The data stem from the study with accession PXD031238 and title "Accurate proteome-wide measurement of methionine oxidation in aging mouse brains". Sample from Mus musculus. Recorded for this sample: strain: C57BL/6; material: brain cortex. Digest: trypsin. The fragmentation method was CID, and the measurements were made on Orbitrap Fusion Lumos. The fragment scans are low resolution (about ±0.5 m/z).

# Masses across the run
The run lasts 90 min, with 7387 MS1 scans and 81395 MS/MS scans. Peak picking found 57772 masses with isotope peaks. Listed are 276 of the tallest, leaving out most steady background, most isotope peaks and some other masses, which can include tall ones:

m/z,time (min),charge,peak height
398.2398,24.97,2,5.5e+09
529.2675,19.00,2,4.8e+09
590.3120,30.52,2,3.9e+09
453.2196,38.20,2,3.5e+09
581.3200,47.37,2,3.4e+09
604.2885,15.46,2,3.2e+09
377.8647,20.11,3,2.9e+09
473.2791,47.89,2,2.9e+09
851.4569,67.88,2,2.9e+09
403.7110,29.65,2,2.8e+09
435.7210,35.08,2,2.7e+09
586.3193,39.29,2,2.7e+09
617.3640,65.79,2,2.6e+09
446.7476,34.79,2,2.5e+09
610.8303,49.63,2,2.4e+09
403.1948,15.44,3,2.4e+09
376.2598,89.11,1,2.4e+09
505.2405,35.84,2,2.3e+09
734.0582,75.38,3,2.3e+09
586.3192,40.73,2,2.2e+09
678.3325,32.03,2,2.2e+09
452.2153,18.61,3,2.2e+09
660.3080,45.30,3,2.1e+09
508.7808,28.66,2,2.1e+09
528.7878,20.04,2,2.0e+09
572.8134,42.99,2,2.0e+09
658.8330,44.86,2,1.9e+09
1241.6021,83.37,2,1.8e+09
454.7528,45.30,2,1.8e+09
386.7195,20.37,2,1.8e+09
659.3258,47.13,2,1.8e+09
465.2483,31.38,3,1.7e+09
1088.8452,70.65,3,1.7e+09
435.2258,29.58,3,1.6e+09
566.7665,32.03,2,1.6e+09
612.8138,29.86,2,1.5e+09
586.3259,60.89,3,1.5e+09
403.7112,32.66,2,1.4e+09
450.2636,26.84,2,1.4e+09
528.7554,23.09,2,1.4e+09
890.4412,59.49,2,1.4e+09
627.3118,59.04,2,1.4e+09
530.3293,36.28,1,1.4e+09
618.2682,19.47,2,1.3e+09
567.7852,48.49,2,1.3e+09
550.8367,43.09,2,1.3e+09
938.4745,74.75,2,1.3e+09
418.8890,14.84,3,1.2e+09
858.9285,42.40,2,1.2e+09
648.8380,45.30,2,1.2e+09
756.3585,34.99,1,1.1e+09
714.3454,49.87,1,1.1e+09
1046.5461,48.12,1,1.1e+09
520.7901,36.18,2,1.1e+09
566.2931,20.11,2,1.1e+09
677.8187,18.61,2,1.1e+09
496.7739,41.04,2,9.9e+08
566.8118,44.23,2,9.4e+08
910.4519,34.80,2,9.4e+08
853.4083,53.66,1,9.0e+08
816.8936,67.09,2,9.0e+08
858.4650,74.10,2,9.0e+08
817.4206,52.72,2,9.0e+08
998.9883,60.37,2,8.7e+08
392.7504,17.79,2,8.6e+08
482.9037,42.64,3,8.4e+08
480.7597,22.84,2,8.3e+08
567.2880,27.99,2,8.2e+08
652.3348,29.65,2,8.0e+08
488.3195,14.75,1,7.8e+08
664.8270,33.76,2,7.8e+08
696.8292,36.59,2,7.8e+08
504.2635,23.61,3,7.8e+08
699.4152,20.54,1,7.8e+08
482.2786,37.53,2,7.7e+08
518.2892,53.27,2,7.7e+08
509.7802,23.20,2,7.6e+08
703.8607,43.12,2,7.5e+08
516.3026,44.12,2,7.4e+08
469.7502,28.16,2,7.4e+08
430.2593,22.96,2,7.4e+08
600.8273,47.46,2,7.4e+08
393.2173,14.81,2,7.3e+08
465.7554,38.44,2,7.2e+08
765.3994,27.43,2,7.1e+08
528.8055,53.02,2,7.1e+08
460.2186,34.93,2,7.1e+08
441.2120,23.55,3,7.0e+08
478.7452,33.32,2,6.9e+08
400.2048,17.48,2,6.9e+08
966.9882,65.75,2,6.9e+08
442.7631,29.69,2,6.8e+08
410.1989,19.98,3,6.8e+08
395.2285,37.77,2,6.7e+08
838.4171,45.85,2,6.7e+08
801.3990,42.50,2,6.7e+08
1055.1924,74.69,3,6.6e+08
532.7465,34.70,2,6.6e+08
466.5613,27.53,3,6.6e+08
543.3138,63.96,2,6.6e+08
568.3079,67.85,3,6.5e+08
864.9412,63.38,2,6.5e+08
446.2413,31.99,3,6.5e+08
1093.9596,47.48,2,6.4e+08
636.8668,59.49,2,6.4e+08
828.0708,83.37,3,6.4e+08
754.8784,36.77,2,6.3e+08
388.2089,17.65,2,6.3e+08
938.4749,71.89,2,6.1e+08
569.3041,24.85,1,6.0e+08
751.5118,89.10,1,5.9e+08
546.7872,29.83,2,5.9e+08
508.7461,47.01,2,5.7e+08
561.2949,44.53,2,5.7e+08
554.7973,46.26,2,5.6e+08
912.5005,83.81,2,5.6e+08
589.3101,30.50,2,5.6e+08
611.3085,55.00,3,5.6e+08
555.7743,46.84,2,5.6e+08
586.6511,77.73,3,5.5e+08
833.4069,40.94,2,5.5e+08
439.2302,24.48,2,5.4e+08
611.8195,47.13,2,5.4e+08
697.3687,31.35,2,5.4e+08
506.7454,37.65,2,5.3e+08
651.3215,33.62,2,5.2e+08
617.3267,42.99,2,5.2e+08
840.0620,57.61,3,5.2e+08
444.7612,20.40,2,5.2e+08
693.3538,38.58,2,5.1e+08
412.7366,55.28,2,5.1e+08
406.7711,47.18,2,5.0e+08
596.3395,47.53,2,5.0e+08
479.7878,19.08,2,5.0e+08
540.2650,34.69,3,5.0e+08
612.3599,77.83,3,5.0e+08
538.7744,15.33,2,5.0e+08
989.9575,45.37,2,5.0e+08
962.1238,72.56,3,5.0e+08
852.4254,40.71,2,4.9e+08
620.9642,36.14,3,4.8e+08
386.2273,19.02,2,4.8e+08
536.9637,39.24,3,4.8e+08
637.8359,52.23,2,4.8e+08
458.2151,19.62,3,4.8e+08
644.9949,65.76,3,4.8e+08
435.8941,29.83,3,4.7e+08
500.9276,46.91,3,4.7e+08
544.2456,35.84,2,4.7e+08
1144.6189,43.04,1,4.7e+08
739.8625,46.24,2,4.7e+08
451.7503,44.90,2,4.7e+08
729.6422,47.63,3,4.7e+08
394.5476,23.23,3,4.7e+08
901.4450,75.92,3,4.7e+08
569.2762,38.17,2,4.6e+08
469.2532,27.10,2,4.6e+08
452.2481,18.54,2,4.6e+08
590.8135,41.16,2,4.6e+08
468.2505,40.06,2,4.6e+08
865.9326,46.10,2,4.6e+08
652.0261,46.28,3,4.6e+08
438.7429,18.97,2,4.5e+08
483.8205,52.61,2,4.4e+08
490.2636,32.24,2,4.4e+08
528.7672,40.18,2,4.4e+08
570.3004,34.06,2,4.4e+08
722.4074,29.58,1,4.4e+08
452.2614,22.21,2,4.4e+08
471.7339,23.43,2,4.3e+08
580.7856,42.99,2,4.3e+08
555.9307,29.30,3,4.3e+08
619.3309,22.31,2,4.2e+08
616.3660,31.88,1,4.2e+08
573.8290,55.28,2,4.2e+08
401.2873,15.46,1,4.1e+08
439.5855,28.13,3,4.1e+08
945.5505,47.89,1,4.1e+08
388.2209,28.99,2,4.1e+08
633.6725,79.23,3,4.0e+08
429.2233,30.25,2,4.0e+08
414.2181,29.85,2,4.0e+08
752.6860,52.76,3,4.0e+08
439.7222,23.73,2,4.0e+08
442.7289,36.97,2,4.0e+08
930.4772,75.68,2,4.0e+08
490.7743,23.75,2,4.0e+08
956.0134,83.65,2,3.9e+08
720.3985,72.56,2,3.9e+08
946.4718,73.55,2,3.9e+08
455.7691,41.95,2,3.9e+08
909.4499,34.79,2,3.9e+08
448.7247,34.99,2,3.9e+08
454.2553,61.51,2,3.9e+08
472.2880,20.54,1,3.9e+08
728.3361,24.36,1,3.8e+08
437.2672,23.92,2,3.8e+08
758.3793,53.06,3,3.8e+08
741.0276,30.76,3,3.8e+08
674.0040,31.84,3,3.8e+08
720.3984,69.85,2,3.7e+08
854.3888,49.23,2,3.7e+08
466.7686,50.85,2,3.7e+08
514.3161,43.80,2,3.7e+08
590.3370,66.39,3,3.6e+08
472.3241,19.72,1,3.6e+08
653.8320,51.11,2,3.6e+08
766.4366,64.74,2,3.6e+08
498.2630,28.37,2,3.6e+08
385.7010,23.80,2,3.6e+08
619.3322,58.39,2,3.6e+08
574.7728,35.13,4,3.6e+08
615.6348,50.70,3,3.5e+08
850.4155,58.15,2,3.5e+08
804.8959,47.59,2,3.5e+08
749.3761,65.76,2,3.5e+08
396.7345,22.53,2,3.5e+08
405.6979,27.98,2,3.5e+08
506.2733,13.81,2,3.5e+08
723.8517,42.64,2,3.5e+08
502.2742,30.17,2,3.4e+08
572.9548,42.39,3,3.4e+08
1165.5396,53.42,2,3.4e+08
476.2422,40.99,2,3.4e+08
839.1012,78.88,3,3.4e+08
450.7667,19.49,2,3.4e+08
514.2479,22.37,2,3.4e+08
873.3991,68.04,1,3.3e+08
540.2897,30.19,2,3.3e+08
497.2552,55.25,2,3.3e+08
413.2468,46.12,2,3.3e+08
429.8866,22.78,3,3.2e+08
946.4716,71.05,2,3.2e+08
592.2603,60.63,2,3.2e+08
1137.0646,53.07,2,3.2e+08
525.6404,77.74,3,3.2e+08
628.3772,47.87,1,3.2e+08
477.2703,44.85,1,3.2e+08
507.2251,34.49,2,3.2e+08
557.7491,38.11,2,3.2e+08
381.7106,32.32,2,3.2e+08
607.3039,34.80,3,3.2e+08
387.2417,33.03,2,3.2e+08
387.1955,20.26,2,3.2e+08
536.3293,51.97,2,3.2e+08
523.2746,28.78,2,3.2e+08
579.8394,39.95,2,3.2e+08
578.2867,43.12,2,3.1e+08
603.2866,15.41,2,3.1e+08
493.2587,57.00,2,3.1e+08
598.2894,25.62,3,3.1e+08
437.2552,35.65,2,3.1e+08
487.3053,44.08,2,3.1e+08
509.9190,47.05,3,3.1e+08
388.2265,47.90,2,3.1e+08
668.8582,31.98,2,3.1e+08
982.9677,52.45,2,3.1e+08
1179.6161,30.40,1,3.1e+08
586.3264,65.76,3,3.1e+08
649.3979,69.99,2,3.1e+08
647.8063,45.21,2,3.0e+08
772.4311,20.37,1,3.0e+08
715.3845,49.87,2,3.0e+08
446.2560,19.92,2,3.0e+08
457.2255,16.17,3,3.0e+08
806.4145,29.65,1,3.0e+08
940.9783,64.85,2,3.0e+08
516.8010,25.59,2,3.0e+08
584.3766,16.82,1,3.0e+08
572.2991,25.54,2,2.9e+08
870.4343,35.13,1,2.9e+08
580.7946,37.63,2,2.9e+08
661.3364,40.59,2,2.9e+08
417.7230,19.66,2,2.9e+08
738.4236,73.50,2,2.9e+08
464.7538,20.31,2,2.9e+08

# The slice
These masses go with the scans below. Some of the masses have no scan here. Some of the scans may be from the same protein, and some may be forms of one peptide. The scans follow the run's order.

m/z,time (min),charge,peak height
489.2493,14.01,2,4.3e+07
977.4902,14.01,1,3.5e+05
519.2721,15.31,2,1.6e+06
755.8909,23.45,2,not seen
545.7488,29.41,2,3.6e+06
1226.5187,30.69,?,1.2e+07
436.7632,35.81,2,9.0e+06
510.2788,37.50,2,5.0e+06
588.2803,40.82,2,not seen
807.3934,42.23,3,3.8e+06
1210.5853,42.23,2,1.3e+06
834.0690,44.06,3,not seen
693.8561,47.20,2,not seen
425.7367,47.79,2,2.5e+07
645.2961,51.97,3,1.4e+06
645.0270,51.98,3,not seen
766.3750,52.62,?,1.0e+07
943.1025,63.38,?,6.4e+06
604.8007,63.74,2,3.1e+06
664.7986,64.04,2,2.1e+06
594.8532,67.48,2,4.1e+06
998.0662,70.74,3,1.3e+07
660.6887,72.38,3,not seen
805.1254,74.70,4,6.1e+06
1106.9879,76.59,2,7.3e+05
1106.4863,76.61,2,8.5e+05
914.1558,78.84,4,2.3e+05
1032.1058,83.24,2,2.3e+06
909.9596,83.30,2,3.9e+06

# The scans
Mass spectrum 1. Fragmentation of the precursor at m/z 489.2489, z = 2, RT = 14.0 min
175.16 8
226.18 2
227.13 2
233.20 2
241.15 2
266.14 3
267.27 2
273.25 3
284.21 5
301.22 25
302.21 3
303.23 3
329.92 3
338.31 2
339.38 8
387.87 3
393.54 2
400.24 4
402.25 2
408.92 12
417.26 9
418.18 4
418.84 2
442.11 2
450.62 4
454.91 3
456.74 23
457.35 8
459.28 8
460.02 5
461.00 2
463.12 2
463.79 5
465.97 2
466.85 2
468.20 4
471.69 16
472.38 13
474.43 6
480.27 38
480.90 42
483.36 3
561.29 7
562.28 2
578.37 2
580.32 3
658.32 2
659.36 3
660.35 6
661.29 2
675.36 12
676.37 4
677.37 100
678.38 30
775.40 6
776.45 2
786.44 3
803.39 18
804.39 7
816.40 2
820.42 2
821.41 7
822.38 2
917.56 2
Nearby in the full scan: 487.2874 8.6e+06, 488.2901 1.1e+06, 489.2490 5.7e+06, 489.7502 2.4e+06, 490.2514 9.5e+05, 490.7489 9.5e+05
Peak identities:
175.16  y1
303.23  y2
417.26  y3
580.32  y4
677.37  y5
339.38  y5^2
301.22  b3
561.29  b5
675.36  b6
803.39  b7
400.24  y3-NH3
659.36  y5-H2O
660.35  y5-NH3
816.40  y6-NH3
284.21  b3-NH3
658.32  b6-NH3
786.44  b7-NH3
273.25  a3
775.40  a7
480.27  precursor-H2O^2
661.29  y5-NH3 M+1
676.37  b6 M+1
678.38  y5 M+1
804.39  b7 M+1
Proposed peptide: GSRPYNQR
Chance of being right: 0.99
Source protein: Plasmolipin (Pllp, Q9DCU2)

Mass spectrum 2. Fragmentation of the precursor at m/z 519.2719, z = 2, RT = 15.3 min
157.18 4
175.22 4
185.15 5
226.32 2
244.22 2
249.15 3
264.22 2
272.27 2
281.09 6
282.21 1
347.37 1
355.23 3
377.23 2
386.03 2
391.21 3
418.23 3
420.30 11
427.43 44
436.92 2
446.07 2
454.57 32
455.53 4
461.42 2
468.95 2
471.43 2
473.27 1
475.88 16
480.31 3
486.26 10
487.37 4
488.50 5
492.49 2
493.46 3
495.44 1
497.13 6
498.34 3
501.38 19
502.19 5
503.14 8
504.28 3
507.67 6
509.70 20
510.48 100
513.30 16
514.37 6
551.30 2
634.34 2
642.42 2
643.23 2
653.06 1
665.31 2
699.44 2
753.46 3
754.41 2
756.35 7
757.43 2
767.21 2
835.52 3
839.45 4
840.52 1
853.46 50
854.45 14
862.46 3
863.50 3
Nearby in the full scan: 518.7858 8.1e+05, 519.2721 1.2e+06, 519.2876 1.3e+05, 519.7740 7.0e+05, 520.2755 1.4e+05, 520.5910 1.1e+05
Peak identities:
756.35  y8
853.46  y9
427.43  y9^2
475.88  y10^2
185.15  b2
497.13  b6
634.34  b7
835.52  y9-H2O
157.18  a2
510.48  precursor-H2O^2
757.43  y8 M+1
854.45  y9 M+1
Proposed peptide: SPPGGTHGSLK
Chance of being right: 0.99
Source protein: Adhesion G protein-coupled receptor L1 (Adgrl1, Q80TR1)

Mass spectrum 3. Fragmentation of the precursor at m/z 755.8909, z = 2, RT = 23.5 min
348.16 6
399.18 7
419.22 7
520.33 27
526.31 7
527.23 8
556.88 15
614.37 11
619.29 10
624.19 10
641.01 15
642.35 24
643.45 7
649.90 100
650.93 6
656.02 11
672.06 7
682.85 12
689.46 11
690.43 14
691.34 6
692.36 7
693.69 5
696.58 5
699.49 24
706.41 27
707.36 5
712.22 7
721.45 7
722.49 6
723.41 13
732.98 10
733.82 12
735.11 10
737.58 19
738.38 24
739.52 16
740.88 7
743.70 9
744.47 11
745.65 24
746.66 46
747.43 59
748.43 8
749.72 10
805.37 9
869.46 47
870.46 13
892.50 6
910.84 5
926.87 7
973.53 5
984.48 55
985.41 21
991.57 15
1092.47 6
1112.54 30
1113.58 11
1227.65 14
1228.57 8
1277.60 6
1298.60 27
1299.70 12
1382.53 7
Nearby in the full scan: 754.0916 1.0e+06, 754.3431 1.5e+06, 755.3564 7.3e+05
Peak identities:
348.16  y3
419.22  y4
520.33  y5
619.29  y6
706.41  y7
869.46  y8
984.48  y9
1112.54  y10
556.88  y10^2
1227.65  y11
1298.60  y12
649.90  y12^2
699.49  y13^2
399.18  b4
527.23  b5
642.35  b6
805.37  b7
892.50  b8
991.57  b9
1092.47  b10
1277.60  b12
682.85  b13^2
689.46  y7-NH3
641.01  y12-H2O^2
973.53  b9-H2O
614.37  a6 or y11^2
746.66  precursor-H2O^2
643.45  b6 M+1
707.36  y7 M+1
870.46  y8 M+1
985.41  y9 M+1
1113.58  y10 M+1
1228.57  y11 M+1
1299.70  y12 M+1
Proposed peptide: IVADKDYSVTANSK
Chance of being right: 0.99
Source protein: L-lactate dehydrogenase B chain (Ldhb, P16125)

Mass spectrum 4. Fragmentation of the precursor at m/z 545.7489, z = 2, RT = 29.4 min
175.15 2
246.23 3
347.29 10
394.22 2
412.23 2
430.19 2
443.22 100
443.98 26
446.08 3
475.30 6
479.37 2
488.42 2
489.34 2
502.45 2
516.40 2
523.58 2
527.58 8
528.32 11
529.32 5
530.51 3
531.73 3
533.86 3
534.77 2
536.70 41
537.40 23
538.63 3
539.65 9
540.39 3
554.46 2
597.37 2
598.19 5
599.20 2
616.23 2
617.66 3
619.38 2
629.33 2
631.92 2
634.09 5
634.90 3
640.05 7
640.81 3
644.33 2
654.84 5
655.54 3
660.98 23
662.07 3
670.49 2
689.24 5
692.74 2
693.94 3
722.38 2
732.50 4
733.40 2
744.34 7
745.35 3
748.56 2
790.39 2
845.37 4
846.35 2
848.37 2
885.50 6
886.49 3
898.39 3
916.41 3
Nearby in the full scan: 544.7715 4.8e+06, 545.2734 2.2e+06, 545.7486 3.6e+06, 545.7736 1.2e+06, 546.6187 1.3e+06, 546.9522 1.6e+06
Peak identities:
175.15  y1
246.23  y2
347.29  y3
475.30  y4
748.56  y6
430.19  b5
616.23  b6
744.34  b7
845.37  b8
916.41  b9
412.23  b5-H2O
598.19  b6-H2O
898.39  b9-H2O
536.70  precursor-H2O^2
745.35  b7 M+1
846.35  b8 M+1
Proposed peptide: [-17.0265]-QGSSSWQTAR
Chance of being right: 0.99
Source protein: Contactin-2 (Cntn2, Q61330)

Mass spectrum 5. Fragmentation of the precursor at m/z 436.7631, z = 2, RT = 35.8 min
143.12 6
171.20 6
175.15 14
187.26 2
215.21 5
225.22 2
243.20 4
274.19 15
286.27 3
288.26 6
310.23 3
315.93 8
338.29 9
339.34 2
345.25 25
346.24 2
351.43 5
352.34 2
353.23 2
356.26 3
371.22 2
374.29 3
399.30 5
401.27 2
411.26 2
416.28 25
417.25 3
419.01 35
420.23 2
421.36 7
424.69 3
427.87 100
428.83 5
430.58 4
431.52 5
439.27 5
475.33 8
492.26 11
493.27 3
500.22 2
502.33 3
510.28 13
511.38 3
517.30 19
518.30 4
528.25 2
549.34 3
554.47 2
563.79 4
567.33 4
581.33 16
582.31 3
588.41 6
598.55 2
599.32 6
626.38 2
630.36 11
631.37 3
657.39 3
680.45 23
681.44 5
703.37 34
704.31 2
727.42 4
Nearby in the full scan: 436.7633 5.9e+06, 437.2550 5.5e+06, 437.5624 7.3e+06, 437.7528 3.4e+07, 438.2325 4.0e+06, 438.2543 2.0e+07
Peak identities:
175.15  y1
274.19  y2
345.25  y3
416.28  y4
517.30  y5
630.36  y6
243.20  b2
356.26  b3
599.32  b6
399.30  y4-NH3
225.22  b2-H2O
338.29  b3-H2O
439.27  b4-H2O
510.28  b5-H2O
581.33  b6-H2O
680.45  b7-H2O
215.21  a2
427.87  precursor-H2O^2
417.25  y4 M+1
511.38  b5-H2O M+1
518.30  y5 M+1
582.31  b6-H2O M+1
631.37  y6 M+1
681.44  b7-H2O M+1
Proposed peptide: ELLTAAVR
Chance of being right: 0.99
Source protein: HECT domain E3 ubiquitin protein ligase 4 (Hectd4, E9Q2E4)

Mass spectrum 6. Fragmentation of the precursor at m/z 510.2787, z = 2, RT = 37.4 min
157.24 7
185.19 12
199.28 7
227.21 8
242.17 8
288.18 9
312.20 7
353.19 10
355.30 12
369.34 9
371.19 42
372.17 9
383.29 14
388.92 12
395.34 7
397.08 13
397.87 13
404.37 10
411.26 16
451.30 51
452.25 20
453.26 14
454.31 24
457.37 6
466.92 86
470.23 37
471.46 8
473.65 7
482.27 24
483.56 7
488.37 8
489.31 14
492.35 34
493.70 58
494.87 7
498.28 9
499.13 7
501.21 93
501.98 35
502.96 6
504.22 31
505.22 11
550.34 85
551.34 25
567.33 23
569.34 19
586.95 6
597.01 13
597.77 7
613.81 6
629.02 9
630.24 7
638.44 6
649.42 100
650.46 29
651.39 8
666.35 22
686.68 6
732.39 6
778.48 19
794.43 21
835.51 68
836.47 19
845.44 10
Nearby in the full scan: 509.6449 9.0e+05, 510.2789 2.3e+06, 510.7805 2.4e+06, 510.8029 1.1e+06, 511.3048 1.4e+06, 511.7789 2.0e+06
Peak identities:
288.18  y2
451.30  y3
550.34  y4
649.42  y5
778.48  y6
835.51  y7
466.92  y8^2
185.19  b2
242.17  b3
371.19  b4
470.23  b5
569.34  b6
732.39  b7
845.44  b8
353.19  b4-H2O
501.21  precursor-H2O^2
372.17  b4 M+1
650.46  y5 M+1
836.47  y7 M+1
Proposed peptide: SPGEVVYLR
Chance of being right: 0.99
Source protein: Metal transporter CNNM1 (Cnnm1, Q0GA42)

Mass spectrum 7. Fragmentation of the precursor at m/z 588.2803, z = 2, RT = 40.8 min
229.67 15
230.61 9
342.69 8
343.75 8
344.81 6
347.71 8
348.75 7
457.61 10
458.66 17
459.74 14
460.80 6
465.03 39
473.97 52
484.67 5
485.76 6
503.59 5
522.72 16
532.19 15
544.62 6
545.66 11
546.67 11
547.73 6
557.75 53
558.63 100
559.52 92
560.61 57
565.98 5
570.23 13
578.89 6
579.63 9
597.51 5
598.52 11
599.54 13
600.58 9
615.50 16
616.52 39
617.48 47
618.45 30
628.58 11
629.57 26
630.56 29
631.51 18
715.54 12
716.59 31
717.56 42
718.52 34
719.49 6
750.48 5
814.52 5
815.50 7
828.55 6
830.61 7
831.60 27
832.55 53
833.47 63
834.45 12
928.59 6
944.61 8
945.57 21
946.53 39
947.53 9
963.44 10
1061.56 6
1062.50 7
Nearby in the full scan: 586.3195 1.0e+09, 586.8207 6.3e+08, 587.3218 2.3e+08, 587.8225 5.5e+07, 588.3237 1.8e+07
Peak identities: none made
Proposed peptide: not identified

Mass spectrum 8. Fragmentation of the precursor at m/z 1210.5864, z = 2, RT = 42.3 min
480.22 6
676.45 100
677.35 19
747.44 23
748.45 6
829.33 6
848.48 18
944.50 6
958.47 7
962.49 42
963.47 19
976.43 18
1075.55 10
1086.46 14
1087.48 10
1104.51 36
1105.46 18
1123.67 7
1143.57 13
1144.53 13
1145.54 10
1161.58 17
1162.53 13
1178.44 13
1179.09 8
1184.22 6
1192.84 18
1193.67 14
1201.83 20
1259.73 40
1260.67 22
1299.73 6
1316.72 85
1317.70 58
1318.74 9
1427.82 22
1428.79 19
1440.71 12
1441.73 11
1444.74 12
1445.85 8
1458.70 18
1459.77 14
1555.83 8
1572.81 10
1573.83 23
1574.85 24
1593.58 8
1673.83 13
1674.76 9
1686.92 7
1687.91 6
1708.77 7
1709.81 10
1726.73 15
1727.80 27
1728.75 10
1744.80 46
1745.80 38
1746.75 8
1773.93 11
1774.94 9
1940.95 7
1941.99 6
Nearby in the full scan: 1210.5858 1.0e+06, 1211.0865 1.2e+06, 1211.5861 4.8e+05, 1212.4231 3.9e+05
Peak identities:
480.22  y4
676.45  y6
747.44  y7
848.48  y8
962.49  y9
1075.55  y10
1259.73  y12
1316.72  y13
1444.74  y14
1573.83  y15
1686.92  y16
1773.93  y17
1123.67  y21^2
976.43  b9
1104.51  b10
1161.58  b11
1458.70  b14
1572.81  b15
1673.83  b16
1744.80  b17
1940.95  b19
944.50  y9-H2O
1299.73  y13-NH3
1427.82  y14-NH3
1555.83  y15-H2O
829.33  b8-H2O
958.47  b9-H2O
1086.46  b10-H2O
1143.57  b11-H2O
1144.53  b11-NH3
1440.71  b14-H2O
1726.73  b17-H2O
1727.80  b17-NH3
1201.83  precursor-H2O^2
677.35  y6 M+1
748.45  y7 M+1
963.47  y9 M+1
1105.46  b10 M+1
1145.54  b11-NH3 M+1
1162.53  b11 M+1
1260.67  y12 M+1
1317.70  y13 M+1
1428.79  y14-NH3 M+1
1441.73  b14-H2O M+1
1445.85  y14 M+1
1459.77  b14 M+1
1574.85  y15 M+1
1674.76  b16 M+1
1687.91  y16 M+1
1728.75  b17-NH3 M+1
1745.80  b17 M+1
1774.94  y17 M+1
1941.99  b19 M+1
Proposed peptide: SSSQEQSLEQGPSLNTAPVVQPH
Chance of being right: 0.99
Source protein: Brefeldin A-inhibited guanine nucleotide-exchange protein 3 (Arfgef3, Q3UGY8)

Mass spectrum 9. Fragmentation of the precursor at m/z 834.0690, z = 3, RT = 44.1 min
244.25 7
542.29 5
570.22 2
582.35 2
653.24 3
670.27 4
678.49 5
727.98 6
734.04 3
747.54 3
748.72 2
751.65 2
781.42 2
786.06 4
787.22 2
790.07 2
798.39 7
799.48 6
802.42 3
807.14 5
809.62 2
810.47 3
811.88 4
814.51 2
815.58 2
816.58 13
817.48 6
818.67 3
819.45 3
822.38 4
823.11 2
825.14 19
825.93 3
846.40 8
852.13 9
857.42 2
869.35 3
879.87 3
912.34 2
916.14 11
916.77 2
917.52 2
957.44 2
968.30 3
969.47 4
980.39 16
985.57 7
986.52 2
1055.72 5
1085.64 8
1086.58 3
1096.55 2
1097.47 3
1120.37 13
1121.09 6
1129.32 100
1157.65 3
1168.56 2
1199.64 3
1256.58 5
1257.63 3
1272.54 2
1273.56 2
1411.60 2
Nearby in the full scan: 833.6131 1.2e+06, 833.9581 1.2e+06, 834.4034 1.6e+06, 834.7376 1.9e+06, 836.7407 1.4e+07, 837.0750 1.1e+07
Peak identities:
244.25  y2
542.29  y4
670.27  y5
798.39  y6
869.35  y7
1256.58  y10
846.40  b8
1157.65  b11
816.58  b15^2
852.13  b16^2
916.14  b17^2
1055.72  b19^2
1129.32  b20^2
653.24  y5-NH3
781.42  y6-NH3
980.39  b18^2 or y8-H2O
1120.37  b20-H2O^2 or b20-NH3^2
1257.63  y10 M+1
Proposed peptide: KGESVM[+15.9949]VVPTLSEEEAKQC[+47.9847]FPK
Chance of being right: 0.85
Source protein: Peroxiredoxin-6 (Prdx6, O08709)

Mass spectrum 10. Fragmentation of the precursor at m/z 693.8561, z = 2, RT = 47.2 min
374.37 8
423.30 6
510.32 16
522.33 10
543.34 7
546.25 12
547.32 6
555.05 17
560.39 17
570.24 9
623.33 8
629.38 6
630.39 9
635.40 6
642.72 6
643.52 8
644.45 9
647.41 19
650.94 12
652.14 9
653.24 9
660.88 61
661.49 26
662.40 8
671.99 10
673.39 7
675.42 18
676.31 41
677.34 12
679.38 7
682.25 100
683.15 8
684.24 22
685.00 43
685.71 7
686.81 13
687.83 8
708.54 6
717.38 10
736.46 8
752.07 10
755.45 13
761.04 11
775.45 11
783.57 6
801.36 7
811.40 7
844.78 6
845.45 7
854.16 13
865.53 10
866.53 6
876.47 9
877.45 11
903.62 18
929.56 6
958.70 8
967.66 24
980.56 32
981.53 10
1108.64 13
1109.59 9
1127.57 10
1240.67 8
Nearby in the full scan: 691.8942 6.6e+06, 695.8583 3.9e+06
Peak identities:
423.30  y3
510.32  y4
623.33  y5
736.46  y6
865.53  y7
980.56  y8
1108.64  y9
555.05  y9^2
866.53  y7 M+1
981.53  y8 M+1
1109.59  y9 M+1
Proposed peptide: M[+15.9949]EKDELLSYIK via the M+2 peak
Chance of being right: 0.90
Source protein: CCA tRNA nucleotidyltransferase 1, mitochondrial (Trnt1, Q8K1J6)

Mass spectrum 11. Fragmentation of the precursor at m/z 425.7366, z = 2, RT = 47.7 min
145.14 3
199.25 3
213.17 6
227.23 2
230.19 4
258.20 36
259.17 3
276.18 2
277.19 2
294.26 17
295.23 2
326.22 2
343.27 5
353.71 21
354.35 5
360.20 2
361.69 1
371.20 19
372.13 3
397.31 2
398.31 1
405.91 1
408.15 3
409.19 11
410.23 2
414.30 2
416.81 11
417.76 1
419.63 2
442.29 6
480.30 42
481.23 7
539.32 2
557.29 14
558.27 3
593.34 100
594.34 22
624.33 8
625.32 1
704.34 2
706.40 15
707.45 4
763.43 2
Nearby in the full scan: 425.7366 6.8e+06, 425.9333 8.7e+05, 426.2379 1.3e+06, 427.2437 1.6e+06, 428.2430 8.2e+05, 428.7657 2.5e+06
Peak identities:
294.26  y2
409.19  y3
480.30  y4
593.34  y5
706.40  y6
353.71  y6^2
145.14  b2
258.20  b3
371.20  b4
442.29  b5
557.29  b6
704.34  b7
230.19  a3
343.27  a4
416.81  precursor-H2O^2
372.13  b4 M+1
410.23  y3 M+1
481.23  y4 M+1
558.27  b6 M+1
594.34  y5 M+1
707.45  y6 M+1
Proposed peptide: SGILADFK
Chance of being right: 0.99
Source protein: 4-aminobutyrate aminotransferase, mitochondrial (Abat, P61922)

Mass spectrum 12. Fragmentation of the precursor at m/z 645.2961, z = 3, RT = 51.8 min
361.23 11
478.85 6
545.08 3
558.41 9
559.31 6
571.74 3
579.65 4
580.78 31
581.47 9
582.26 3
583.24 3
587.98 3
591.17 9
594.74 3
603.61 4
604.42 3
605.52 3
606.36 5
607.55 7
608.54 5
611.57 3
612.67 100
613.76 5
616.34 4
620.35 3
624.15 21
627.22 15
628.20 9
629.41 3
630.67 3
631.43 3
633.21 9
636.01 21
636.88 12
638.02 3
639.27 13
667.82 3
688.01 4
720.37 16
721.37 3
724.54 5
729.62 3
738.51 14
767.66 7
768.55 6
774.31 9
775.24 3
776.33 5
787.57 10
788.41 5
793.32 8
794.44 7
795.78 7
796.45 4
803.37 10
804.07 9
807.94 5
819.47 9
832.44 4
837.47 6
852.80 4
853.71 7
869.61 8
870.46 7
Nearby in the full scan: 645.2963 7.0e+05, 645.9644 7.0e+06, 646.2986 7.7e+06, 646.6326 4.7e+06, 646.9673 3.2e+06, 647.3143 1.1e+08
Peak identities:
361.23  y2
720.37  y5
819.47  y6
580.78  y9^2
738.51  y12^2
612.67  y15^3
774.31  b7
558.41  b10^2
787.57  b14^2
721.37  y5 M+1
775.24  b7 M+1
Proposed peptide: VPM[+15.9949]N[+0.9840]TVDFGHVTEEWR
Chance of being right: 0.90
Source protein: Synaptotagmin-1 (Syt1, P46096)

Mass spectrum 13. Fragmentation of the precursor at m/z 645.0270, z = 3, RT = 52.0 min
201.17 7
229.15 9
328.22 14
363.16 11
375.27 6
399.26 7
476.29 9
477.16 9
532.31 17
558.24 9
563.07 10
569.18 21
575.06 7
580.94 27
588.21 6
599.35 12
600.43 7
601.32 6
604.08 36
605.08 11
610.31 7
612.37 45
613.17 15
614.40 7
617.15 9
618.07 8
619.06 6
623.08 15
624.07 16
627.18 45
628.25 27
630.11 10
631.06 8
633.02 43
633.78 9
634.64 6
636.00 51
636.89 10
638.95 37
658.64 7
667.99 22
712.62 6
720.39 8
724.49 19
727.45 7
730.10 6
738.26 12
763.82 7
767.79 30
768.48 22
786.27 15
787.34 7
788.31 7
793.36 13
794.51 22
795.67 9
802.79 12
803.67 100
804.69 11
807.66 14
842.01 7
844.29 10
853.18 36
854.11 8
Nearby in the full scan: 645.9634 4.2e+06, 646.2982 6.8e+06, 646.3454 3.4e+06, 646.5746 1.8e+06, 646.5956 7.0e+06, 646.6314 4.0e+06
Peak identities:
363.16  y3
476.29  y4
802.79  y15^2
229.15  b2
328.22  b3
399.26  b4
599.35  b6
727.45  b7
558.24  y5-NH3
201.17  a2
Proposed peptide: DLVASLKPGTQVM[+15.9949]VLSTR via the M+2 peak
Chance of being right: 0.60
Alternatives: DLVASLKP[+15.9949]GTQVMVLSTR via the M+2 peak, 0.35
The peaks do not settle the modification site.
Source protein: Sec1 family domain-containing protein 2 (Scfd2, Q8BTY8)

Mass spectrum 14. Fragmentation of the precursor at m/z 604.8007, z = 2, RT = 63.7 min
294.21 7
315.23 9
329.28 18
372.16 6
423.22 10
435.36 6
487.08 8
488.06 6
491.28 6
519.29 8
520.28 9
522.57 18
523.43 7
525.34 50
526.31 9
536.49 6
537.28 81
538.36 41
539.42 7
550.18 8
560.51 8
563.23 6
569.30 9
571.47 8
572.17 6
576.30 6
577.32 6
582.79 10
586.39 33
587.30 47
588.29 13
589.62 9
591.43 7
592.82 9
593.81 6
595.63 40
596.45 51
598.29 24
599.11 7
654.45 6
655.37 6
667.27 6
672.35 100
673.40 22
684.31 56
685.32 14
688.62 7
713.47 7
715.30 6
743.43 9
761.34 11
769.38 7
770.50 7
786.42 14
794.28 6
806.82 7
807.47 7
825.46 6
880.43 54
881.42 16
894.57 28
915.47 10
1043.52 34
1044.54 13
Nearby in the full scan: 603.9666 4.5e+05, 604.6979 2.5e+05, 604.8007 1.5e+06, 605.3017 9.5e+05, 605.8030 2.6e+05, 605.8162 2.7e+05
Peak identities:
294.21  y2
423.22  y3
537.28  y4
684.31  y5
880.43  y7
329.28  b3
525.34  b5
672.35  b6
786.42  b7
915.47  b8
1043.52  b9
519.29  y4-H2O
520.28  y4-NH3
667.27  y5-NH3
654.45  b6-H2O
769.38  b7-NH3
595.63  precursor-H2O^2
526.31  b5 M+1
673.40  b6 M+1
685.32  y5 M+1
881.42  y7 M+1
1044.54  b9 M+1
Proposed peptide: TLNPVFNEQF
Chance of being right: 0.99
Source protein: Synaptotagmin-1 (Syt1, P46096)

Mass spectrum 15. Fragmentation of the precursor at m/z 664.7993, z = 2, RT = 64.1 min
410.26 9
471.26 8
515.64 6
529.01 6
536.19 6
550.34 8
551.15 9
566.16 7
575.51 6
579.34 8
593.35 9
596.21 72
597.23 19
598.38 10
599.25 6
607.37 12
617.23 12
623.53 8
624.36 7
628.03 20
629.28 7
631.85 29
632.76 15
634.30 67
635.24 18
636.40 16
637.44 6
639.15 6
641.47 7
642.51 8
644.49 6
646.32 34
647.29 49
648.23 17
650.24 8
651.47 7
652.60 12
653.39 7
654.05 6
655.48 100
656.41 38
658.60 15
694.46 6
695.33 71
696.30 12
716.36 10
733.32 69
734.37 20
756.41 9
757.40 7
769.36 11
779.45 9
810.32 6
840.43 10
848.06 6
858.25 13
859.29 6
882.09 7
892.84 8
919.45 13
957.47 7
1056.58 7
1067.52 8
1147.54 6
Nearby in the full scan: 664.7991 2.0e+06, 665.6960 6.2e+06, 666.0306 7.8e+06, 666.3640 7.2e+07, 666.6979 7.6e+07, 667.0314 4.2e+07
Peak identities:
410.26  y3
596.21  y4
695.33  y5
858.25  y6
471.26  b4
634.30  b5
733.32  b6
919.45  b7
1147.54  b9
617.23  b5-NH3
716.36  b6-NH3
655.48  precursor-H2O^2
597.23  y4 M+1
635.24  b5 M+1
696.30  y5 M+1
734.37  b6 M+1
859.29  y6 M+1
Proposed peptide: DNQLYVWNNY
Chance of being right: 0.99
Source protein: Adhesion G protein-coupled receptor L1 (Adgrl1, Q80TR1)

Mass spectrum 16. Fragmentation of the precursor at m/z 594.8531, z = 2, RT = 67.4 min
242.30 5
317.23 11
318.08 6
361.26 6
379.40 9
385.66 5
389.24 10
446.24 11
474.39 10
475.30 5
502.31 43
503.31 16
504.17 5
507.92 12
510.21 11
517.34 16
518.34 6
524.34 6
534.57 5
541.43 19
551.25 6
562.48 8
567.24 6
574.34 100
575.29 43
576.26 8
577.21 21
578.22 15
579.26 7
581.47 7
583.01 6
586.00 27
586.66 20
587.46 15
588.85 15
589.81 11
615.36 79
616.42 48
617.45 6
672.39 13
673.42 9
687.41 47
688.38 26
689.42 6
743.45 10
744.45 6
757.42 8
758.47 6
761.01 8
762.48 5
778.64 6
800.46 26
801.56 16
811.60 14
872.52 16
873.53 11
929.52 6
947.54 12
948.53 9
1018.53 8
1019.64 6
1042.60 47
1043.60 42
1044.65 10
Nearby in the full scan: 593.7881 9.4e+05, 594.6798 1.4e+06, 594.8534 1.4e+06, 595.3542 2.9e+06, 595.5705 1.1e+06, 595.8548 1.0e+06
Peak identities:
317.23  y3
446.24  y4
517.34  y5
574.34  y6
687.41  y7
800.46  y8
947.54  y9
1018.53  y10
389.24  b4
502.31  b5
615.36  b6
672.39  b7
743.45  b8
872.52  b9
1042.60  b11
361.26  a4
474.39  y9^2 or a5
586.00  precursor-H2O^2
503.31  b5 M+1
518.34  y5 M+1
575.29  y6 M+1
688.38  y7 M+1
801.56  y8 M+1
873.53  b9 M+1
948.53  y9 M+1
1019.64  y10 M+1
Proposed peptide: GLAFILGAEGIK
Chance of being right: 0.99
Source protein: Brefeldin A-inhibited guanine nucleotide-exchange protein 3 (Arfgef3, Q3UGY8)

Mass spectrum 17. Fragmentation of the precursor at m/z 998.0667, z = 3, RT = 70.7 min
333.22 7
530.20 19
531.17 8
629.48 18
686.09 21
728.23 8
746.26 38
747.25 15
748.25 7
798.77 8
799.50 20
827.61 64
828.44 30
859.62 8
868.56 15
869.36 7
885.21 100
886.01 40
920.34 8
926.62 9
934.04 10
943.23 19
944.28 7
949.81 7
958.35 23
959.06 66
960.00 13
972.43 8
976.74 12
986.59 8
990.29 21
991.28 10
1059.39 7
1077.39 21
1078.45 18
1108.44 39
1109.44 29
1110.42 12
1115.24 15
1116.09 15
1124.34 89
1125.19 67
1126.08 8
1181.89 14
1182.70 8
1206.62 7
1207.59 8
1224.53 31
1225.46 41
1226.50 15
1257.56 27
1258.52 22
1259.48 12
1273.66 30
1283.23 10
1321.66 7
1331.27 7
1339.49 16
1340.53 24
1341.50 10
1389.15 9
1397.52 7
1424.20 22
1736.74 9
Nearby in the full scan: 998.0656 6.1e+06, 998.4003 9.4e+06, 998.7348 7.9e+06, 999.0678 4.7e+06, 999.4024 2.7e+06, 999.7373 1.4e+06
Peak identities:
333.22  y2
1257.56  y11
629.48  y11^2
686.09  y12^2
798.77  y14^2
827.61  y15^2
885.21  y16^2
958.35  y17^2
1124.34  y20^2
1181.89  y21^2
1225.46  y22^2
1340.53  y24^2
746.26  b7
990.29  b9
1077.39  b10
1224.53  b11
1339.49  b12
868.56  b16^2
1331.27  y24-H2O^2
728.23  b7-H2O
972.43  b9-H2O
1059.39  b10-H2O
859.62  b16-H2O^2
1207.59  b23-H2O^2
747.25  b7 M+1
991.28  b9 M+1
1258.52  y11 M+1
Proposed peptide: SEPDDSDPFSFDGPEIM[+15.9949]GCTGCQIDWK
Chance of being right: 0.98
Source protein: Nucleosome assembly protein 1-like 1 (Nap1l1, P28656)

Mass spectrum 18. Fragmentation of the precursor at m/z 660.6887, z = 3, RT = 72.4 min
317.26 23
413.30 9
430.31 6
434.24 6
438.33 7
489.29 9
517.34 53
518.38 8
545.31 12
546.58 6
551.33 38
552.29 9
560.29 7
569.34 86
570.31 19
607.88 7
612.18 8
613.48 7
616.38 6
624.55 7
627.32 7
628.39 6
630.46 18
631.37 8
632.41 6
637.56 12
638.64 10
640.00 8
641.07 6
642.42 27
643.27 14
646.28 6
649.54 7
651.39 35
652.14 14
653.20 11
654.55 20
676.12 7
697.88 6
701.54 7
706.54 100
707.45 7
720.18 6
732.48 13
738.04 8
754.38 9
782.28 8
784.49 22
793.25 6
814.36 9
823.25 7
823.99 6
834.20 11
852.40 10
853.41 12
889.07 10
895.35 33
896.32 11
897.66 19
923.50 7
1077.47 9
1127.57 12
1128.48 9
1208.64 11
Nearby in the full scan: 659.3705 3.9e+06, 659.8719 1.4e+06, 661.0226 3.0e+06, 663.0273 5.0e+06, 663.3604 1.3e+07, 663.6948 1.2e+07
Peak identities:
317.26  y3
430.31  y4
517.34  y5
630.46  y6
701.54  y7
852.40  y8
923.50  y9
1127.57  y11
706.54  y14^2
784.49  y16^2
834.20  y17^2
413.30  b4
569.34  b6
754.38  b8
853.41  b9
732.48  b15^2
889.07  b18^2
613.48  y6-NH3
1208.64  y12-H2O
551.33  b6-H2O
518.38  y5 M+1
552.29  b6-H2O M+1
570.31  b6 M+1
1128.48  y11 M+1
Proposed peptide: ITVVGVGQVGM[+15.9949]AC[+47.9847]AISILGK
Chance of being right: 0.90
Source protein: L-lactate dehydrogenase B chain (Ldhb, P16125)

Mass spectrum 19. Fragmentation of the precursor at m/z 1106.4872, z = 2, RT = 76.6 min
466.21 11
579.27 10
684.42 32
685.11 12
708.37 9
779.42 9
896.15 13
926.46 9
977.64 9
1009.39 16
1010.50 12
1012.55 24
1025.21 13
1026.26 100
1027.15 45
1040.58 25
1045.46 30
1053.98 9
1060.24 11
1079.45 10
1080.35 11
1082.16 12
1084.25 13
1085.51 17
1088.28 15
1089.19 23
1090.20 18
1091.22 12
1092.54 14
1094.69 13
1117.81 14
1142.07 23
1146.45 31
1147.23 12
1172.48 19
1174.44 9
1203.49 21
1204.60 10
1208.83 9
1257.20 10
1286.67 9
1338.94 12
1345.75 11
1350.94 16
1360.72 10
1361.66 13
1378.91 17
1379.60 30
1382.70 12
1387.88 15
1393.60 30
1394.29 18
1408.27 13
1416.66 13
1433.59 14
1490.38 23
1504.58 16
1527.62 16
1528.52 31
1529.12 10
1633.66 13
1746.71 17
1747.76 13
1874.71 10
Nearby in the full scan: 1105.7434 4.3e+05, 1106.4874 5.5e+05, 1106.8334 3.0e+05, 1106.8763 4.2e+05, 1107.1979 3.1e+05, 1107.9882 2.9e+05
Peak identities:
1009.39  b10
1172.48  b11
1286.67  b12
1433.59  b13
1504.58  b14
1633.66  b15
1746.71  b16
1874.71  b17
1416.66  b13-NH3
1010.50  b10 M+1
1747.76  b16 M+1
Proposed peptide: ETASGDVDSFYNFAEIQM[+15.9949]GI via the M+2 peak
Chance of being right: 0.75
Source protein: Protein XRP2 (Rp2, Q9EPK2), if the peptide is right

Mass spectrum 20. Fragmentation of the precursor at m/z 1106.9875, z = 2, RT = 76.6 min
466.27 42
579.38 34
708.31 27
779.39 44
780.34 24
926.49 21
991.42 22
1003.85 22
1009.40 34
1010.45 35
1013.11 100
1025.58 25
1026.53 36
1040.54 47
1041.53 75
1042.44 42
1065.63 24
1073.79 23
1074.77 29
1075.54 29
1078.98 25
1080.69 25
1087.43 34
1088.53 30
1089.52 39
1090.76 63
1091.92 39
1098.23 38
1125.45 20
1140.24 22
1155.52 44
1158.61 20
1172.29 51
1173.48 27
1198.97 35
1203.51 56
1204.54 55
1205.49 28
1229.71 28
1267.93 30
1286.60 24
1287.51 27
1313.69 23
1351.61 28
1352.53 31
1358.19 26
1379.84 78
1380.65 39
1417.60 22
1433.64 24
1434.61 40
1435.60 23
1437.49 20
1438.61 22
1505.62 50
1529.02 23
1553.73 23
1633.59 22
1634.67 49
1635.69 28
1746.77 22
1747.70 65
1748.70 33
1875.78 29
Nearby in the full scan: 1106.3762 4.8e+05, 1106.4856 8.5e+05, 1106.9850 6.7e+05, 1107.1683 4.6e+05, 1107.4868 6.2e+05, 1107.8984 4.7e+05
Peak identities:
1009.40  b10
1287.51  b12
1434.61  b13
1505.62  b14
1634.67  b15
1747.70  b16
1875.78  b17
991.42  b10-H2O
1417.60  b13-NH3
1435.60  b13 M+1
1635.69  b15 M+1
1748.70  b16 M+1
Proposed peptide: ETASGDVDSFYN[+0.9840]FAEIQM[+15.9949]GI via the M+2 peak
Chance of being right: 0.35
Alternatives: ETASGDVDSFYNFAEIQM[+15.9949]GI via the M+3 peak, 0.25
The 1 Da shift has two readings: isotope or deamidation.
Source protein: Protein XRP2 (Rp2, Q9EPK2), if the peptide is right

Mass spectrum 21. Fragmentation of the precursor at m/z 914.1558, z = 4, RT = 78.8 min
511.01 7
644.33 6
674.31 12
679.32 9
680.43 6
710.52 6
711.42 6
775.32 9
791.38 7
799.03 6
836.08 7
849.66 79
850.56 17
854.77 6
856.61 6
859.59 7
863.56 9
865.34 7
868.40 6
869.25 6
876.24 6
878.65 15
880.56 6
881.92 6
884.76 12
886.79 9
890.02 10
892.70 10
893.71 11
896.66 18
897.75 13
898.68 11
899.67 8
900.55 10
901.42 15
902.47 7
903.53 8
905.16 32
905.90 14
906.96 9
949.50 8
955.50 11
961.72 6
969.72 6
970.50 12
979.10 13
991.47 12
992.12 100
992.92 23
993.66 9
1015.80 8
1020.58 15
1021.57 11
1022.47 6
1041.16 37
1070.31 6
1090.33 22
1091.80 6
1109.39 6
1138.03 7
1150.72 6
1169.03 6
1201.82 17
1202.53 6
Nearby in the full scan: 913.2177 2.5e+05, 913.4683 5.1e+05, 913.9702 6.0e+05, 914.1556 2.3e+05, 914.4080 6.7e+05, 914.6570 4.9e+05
Peak identities:
644.33  y6
775.32  y7
849.66  y15^2
878.65  y24^3
791.38  b7
979.10  b18^2
991.47  y9-H2O
890.02  b16-H2O^2
Proposed peptide: GFSKEELETCM[+15.9949]VNQSPGCPDYSILSFMGAFHGR
Chance of being right: 0.45
Alternatives: GFSKEELETCMVNQSP[+15.9949]GCPDYSILSFMGAFHGR, 0.10
The peaks do not settle the modification site.
Source protein: 4-aminobutyrate aminotransferase, mitochondrial (Abat, P61922), if the peptide is right

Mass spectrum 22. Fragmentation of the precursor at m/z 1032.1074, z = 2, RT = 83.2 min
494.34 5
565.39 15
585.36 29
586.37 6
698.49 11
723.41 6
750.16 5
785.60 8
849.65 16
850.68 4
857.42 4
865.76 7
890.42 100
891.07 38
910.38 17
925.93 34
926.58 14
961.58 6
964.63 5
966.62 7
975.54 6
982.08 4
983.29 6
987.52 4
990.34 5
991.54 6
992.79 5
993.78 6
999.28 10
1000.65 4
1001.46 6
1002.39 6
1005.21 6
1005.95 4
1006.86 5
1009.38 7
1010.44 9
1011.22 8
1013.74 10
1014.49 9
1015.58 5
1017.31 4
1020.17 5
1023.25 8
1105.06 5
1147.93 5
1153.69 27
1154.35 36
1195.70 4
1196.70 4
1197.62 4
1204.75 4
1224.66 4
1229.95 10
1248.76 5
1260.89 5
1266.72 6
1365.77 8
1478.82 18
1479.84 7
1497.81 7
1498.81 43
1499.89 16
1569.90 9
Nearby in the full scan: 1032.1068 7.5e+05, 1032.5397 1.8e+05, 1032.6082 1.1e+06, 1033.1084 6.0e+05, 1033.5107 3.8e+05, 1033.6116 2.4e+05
Peak identities:
585.36  y5
698.49  y6
910.38  y8
494.34  b5
565.39  b6
991.54  y9-H2O
992.79  y9-NH3
1266.72  y11-H2O
1478.82  y13-H2O
586.37  y5 M+1
Proposed peptide: LVAPLAPDM[+15.9949]QVLVIPLLDK via the M+2 peak
Chance of being right: 0.45
Alternatives: TTIRLLESLIRLAEAHAR, 0.10
More than one sequence is compatible with the scan.
Source protein: cGMP-dependent 3',5'-cyclic phosphodiesterase (Pde2a, Q922S4), if the peptide is right

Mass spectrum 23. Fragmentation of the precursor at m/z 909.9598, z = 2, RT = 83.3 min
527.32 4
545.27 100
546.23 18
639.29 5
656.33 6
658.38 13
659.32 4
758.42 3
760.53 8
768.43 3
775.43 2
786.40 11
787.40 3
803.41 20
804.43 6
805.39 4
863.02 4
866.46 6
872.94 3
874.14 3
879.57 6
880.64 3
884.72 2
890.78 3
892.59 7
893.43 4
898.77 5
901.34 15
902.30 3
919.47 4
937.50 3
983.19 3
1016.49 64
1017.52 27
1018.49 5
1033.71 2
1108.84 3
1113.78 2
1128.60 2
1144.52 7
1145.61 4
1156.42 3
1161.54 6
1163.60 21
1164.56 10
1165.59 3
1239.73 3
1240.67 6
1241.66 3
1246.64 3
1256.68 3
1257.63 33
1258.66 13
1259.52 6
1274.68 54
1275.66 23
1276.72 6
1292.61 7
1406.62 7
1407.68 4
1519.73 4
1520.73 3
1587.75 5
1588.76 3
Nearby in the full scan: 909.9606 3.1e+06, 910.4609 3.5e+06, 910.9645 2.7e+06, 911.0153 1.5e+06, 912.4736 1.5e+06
Peak identities:
545.27  y5
658.38  y6
919.47  y8
1016.49  y9
1163.60  y10
1292.61  y11
1406.62  y12
1519.73  y13
760.53  y13^2
527.32  b4
656.33  b5
803.41  b6
1161.54  b9
1274.68  b10
1587.75  b13
639.29  b5-NH3
786.40  b6-NH3
1144.52  b9-NH3
1256.68  b10-H2O
1257.63  b10-NH3
775.43  a6
1246.64  a10
546.23  y5 M+1
659.32  y6 M+1
804.43  b6 M+1
1017.52  y9 M+1
1164.56  y10 M+1
1258.66  b10-NH3 M+1
1275.66  b10 M+1
1407.68  y12 M+1
1520.73  y13 M+1
1588.76  b13 M+1
Proposed peptide: WLLNEFPNFIPTDGR
Chance of being right: 0.99
Source protein: Contactin-2 (Cntn2, Q61330)

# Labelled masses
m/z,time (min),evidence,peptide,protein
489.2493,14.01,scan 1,GSRPYNQR,Pllp
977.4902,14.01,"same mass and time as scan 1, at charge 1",GSRPYNQR,Pllp
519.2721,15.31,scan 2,SPPGGTHGSLK,Adgrl1
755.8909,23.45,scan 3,IVADKDYSVTANSK,Ldhb
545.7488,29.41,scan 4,[-17.0265]-QGSSSWQTAR,Cntn2
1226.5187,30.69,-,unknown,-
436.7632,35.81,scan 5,ELLTAAVR,Hectd4
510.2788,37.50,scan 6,SPGEVVYLR,Cnnm1
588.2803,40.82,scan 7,unknown,-
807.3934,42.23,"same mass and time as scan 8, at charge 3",SSSQEQSLEQGPSLNTAPVVQPH,Arfgef3
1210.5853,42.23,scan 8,SSSQEQSLEQGPSLNTAPVVQPH,Arfgef3
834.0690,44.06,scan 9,KGESVM[+15.9949]VVPTLSEEEAKQC[+47.9847]FPK,Prdx6
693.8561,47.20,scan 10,M[+15.9949]EKDELLSYIK via the M+2 peak,Trnt1
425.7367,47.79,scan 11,SGILADFK,Abat
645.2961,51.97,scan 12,VPM[+15.9949]N[+0.9840]TVDFGHVTEEWR,Syt1
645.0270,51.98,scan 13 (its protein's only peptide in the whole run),DLVASLKPGTQVM[+15.9949]VLSTR via the M+2 peak (site uncertain),Scfd2 (rests on one peptide)
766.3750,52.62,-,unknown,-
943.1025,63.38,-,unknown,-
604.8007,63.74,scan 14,TLNPVFNEQF,Syt1
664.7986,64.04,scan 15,DNQLYVWNNY,Adgrl1
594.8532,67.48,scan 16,GLAFILGAEGIK,Arfgef3
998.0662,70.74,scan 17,SEPDDSDPFSFDGPEIM[+15.9949]GCTGCQIDWK,Nap1l1
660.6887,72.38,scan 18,ITVVGVGQVGM[+15.9949]AC[+47.9847]AISILGK,Ldhb
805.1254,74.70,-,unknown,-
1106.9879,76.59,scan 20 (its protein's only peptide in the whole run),ETASGDVDSFYN[+0.9840]FAEIQM[+15.9949]GI via the M+2 peak (only a guess),"Rp2, if the peptide is right (rests on one peptide)"
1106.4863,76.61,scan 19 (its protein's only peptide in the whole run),ETASGDVDSFYNFAEIQM[+15.9949]GI via the M+2 peak (uncertain),"Rp2, if the peptide is right (rests on one peptide)"
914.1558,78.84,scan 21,GFSKEELETCM[+15.9949]VNQSPGCPDYSILSFMGAFHGR (only a guess),"Abat, if the peptide is right"
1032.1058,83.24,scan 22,LVAPLAPDM[+15.9949]QVLVIPLLDK via the M+2 peak (only a guess),"Pde2a, if the peptide is right"
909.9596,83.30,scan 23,WLLNEFPNFIPTDGR,Cntn2

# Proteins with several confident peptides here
- Scans 2 and 15: 2 peptides of Adhesion G protein-coupled receptor L1 (Adgrl1, Q80TR1). These scans cover residues 373-382 and 1115-1125 of its 1466 residues.
- Scans 3 and 18: 2 peptides of L-lactate dehydrogenase B chain (Ldhb, P16125). These scans cover residues 24-43 and 78-91 of its 334 residues.
- Scans 4 and 23: 2 peptides of Contactin-2 (Cntn2, Q61330). These scans cover residues 170-184 and 755-764 of its 1040 residues.
- Scans 8 and 16: 2 peptides of Brefeldin A-inhibited guanine nucleotide-exchange protein 3 (Arfgef3, Q3UGY8). These scans cover residues 886-897 and 1056-1078 of its 2170 residues.
- Scans 12 and 14: 2 peptides of Synaptotagmin-1 (Syt1, P46096). These scans cover residues 201-210 and 245-260 of its 421 residues.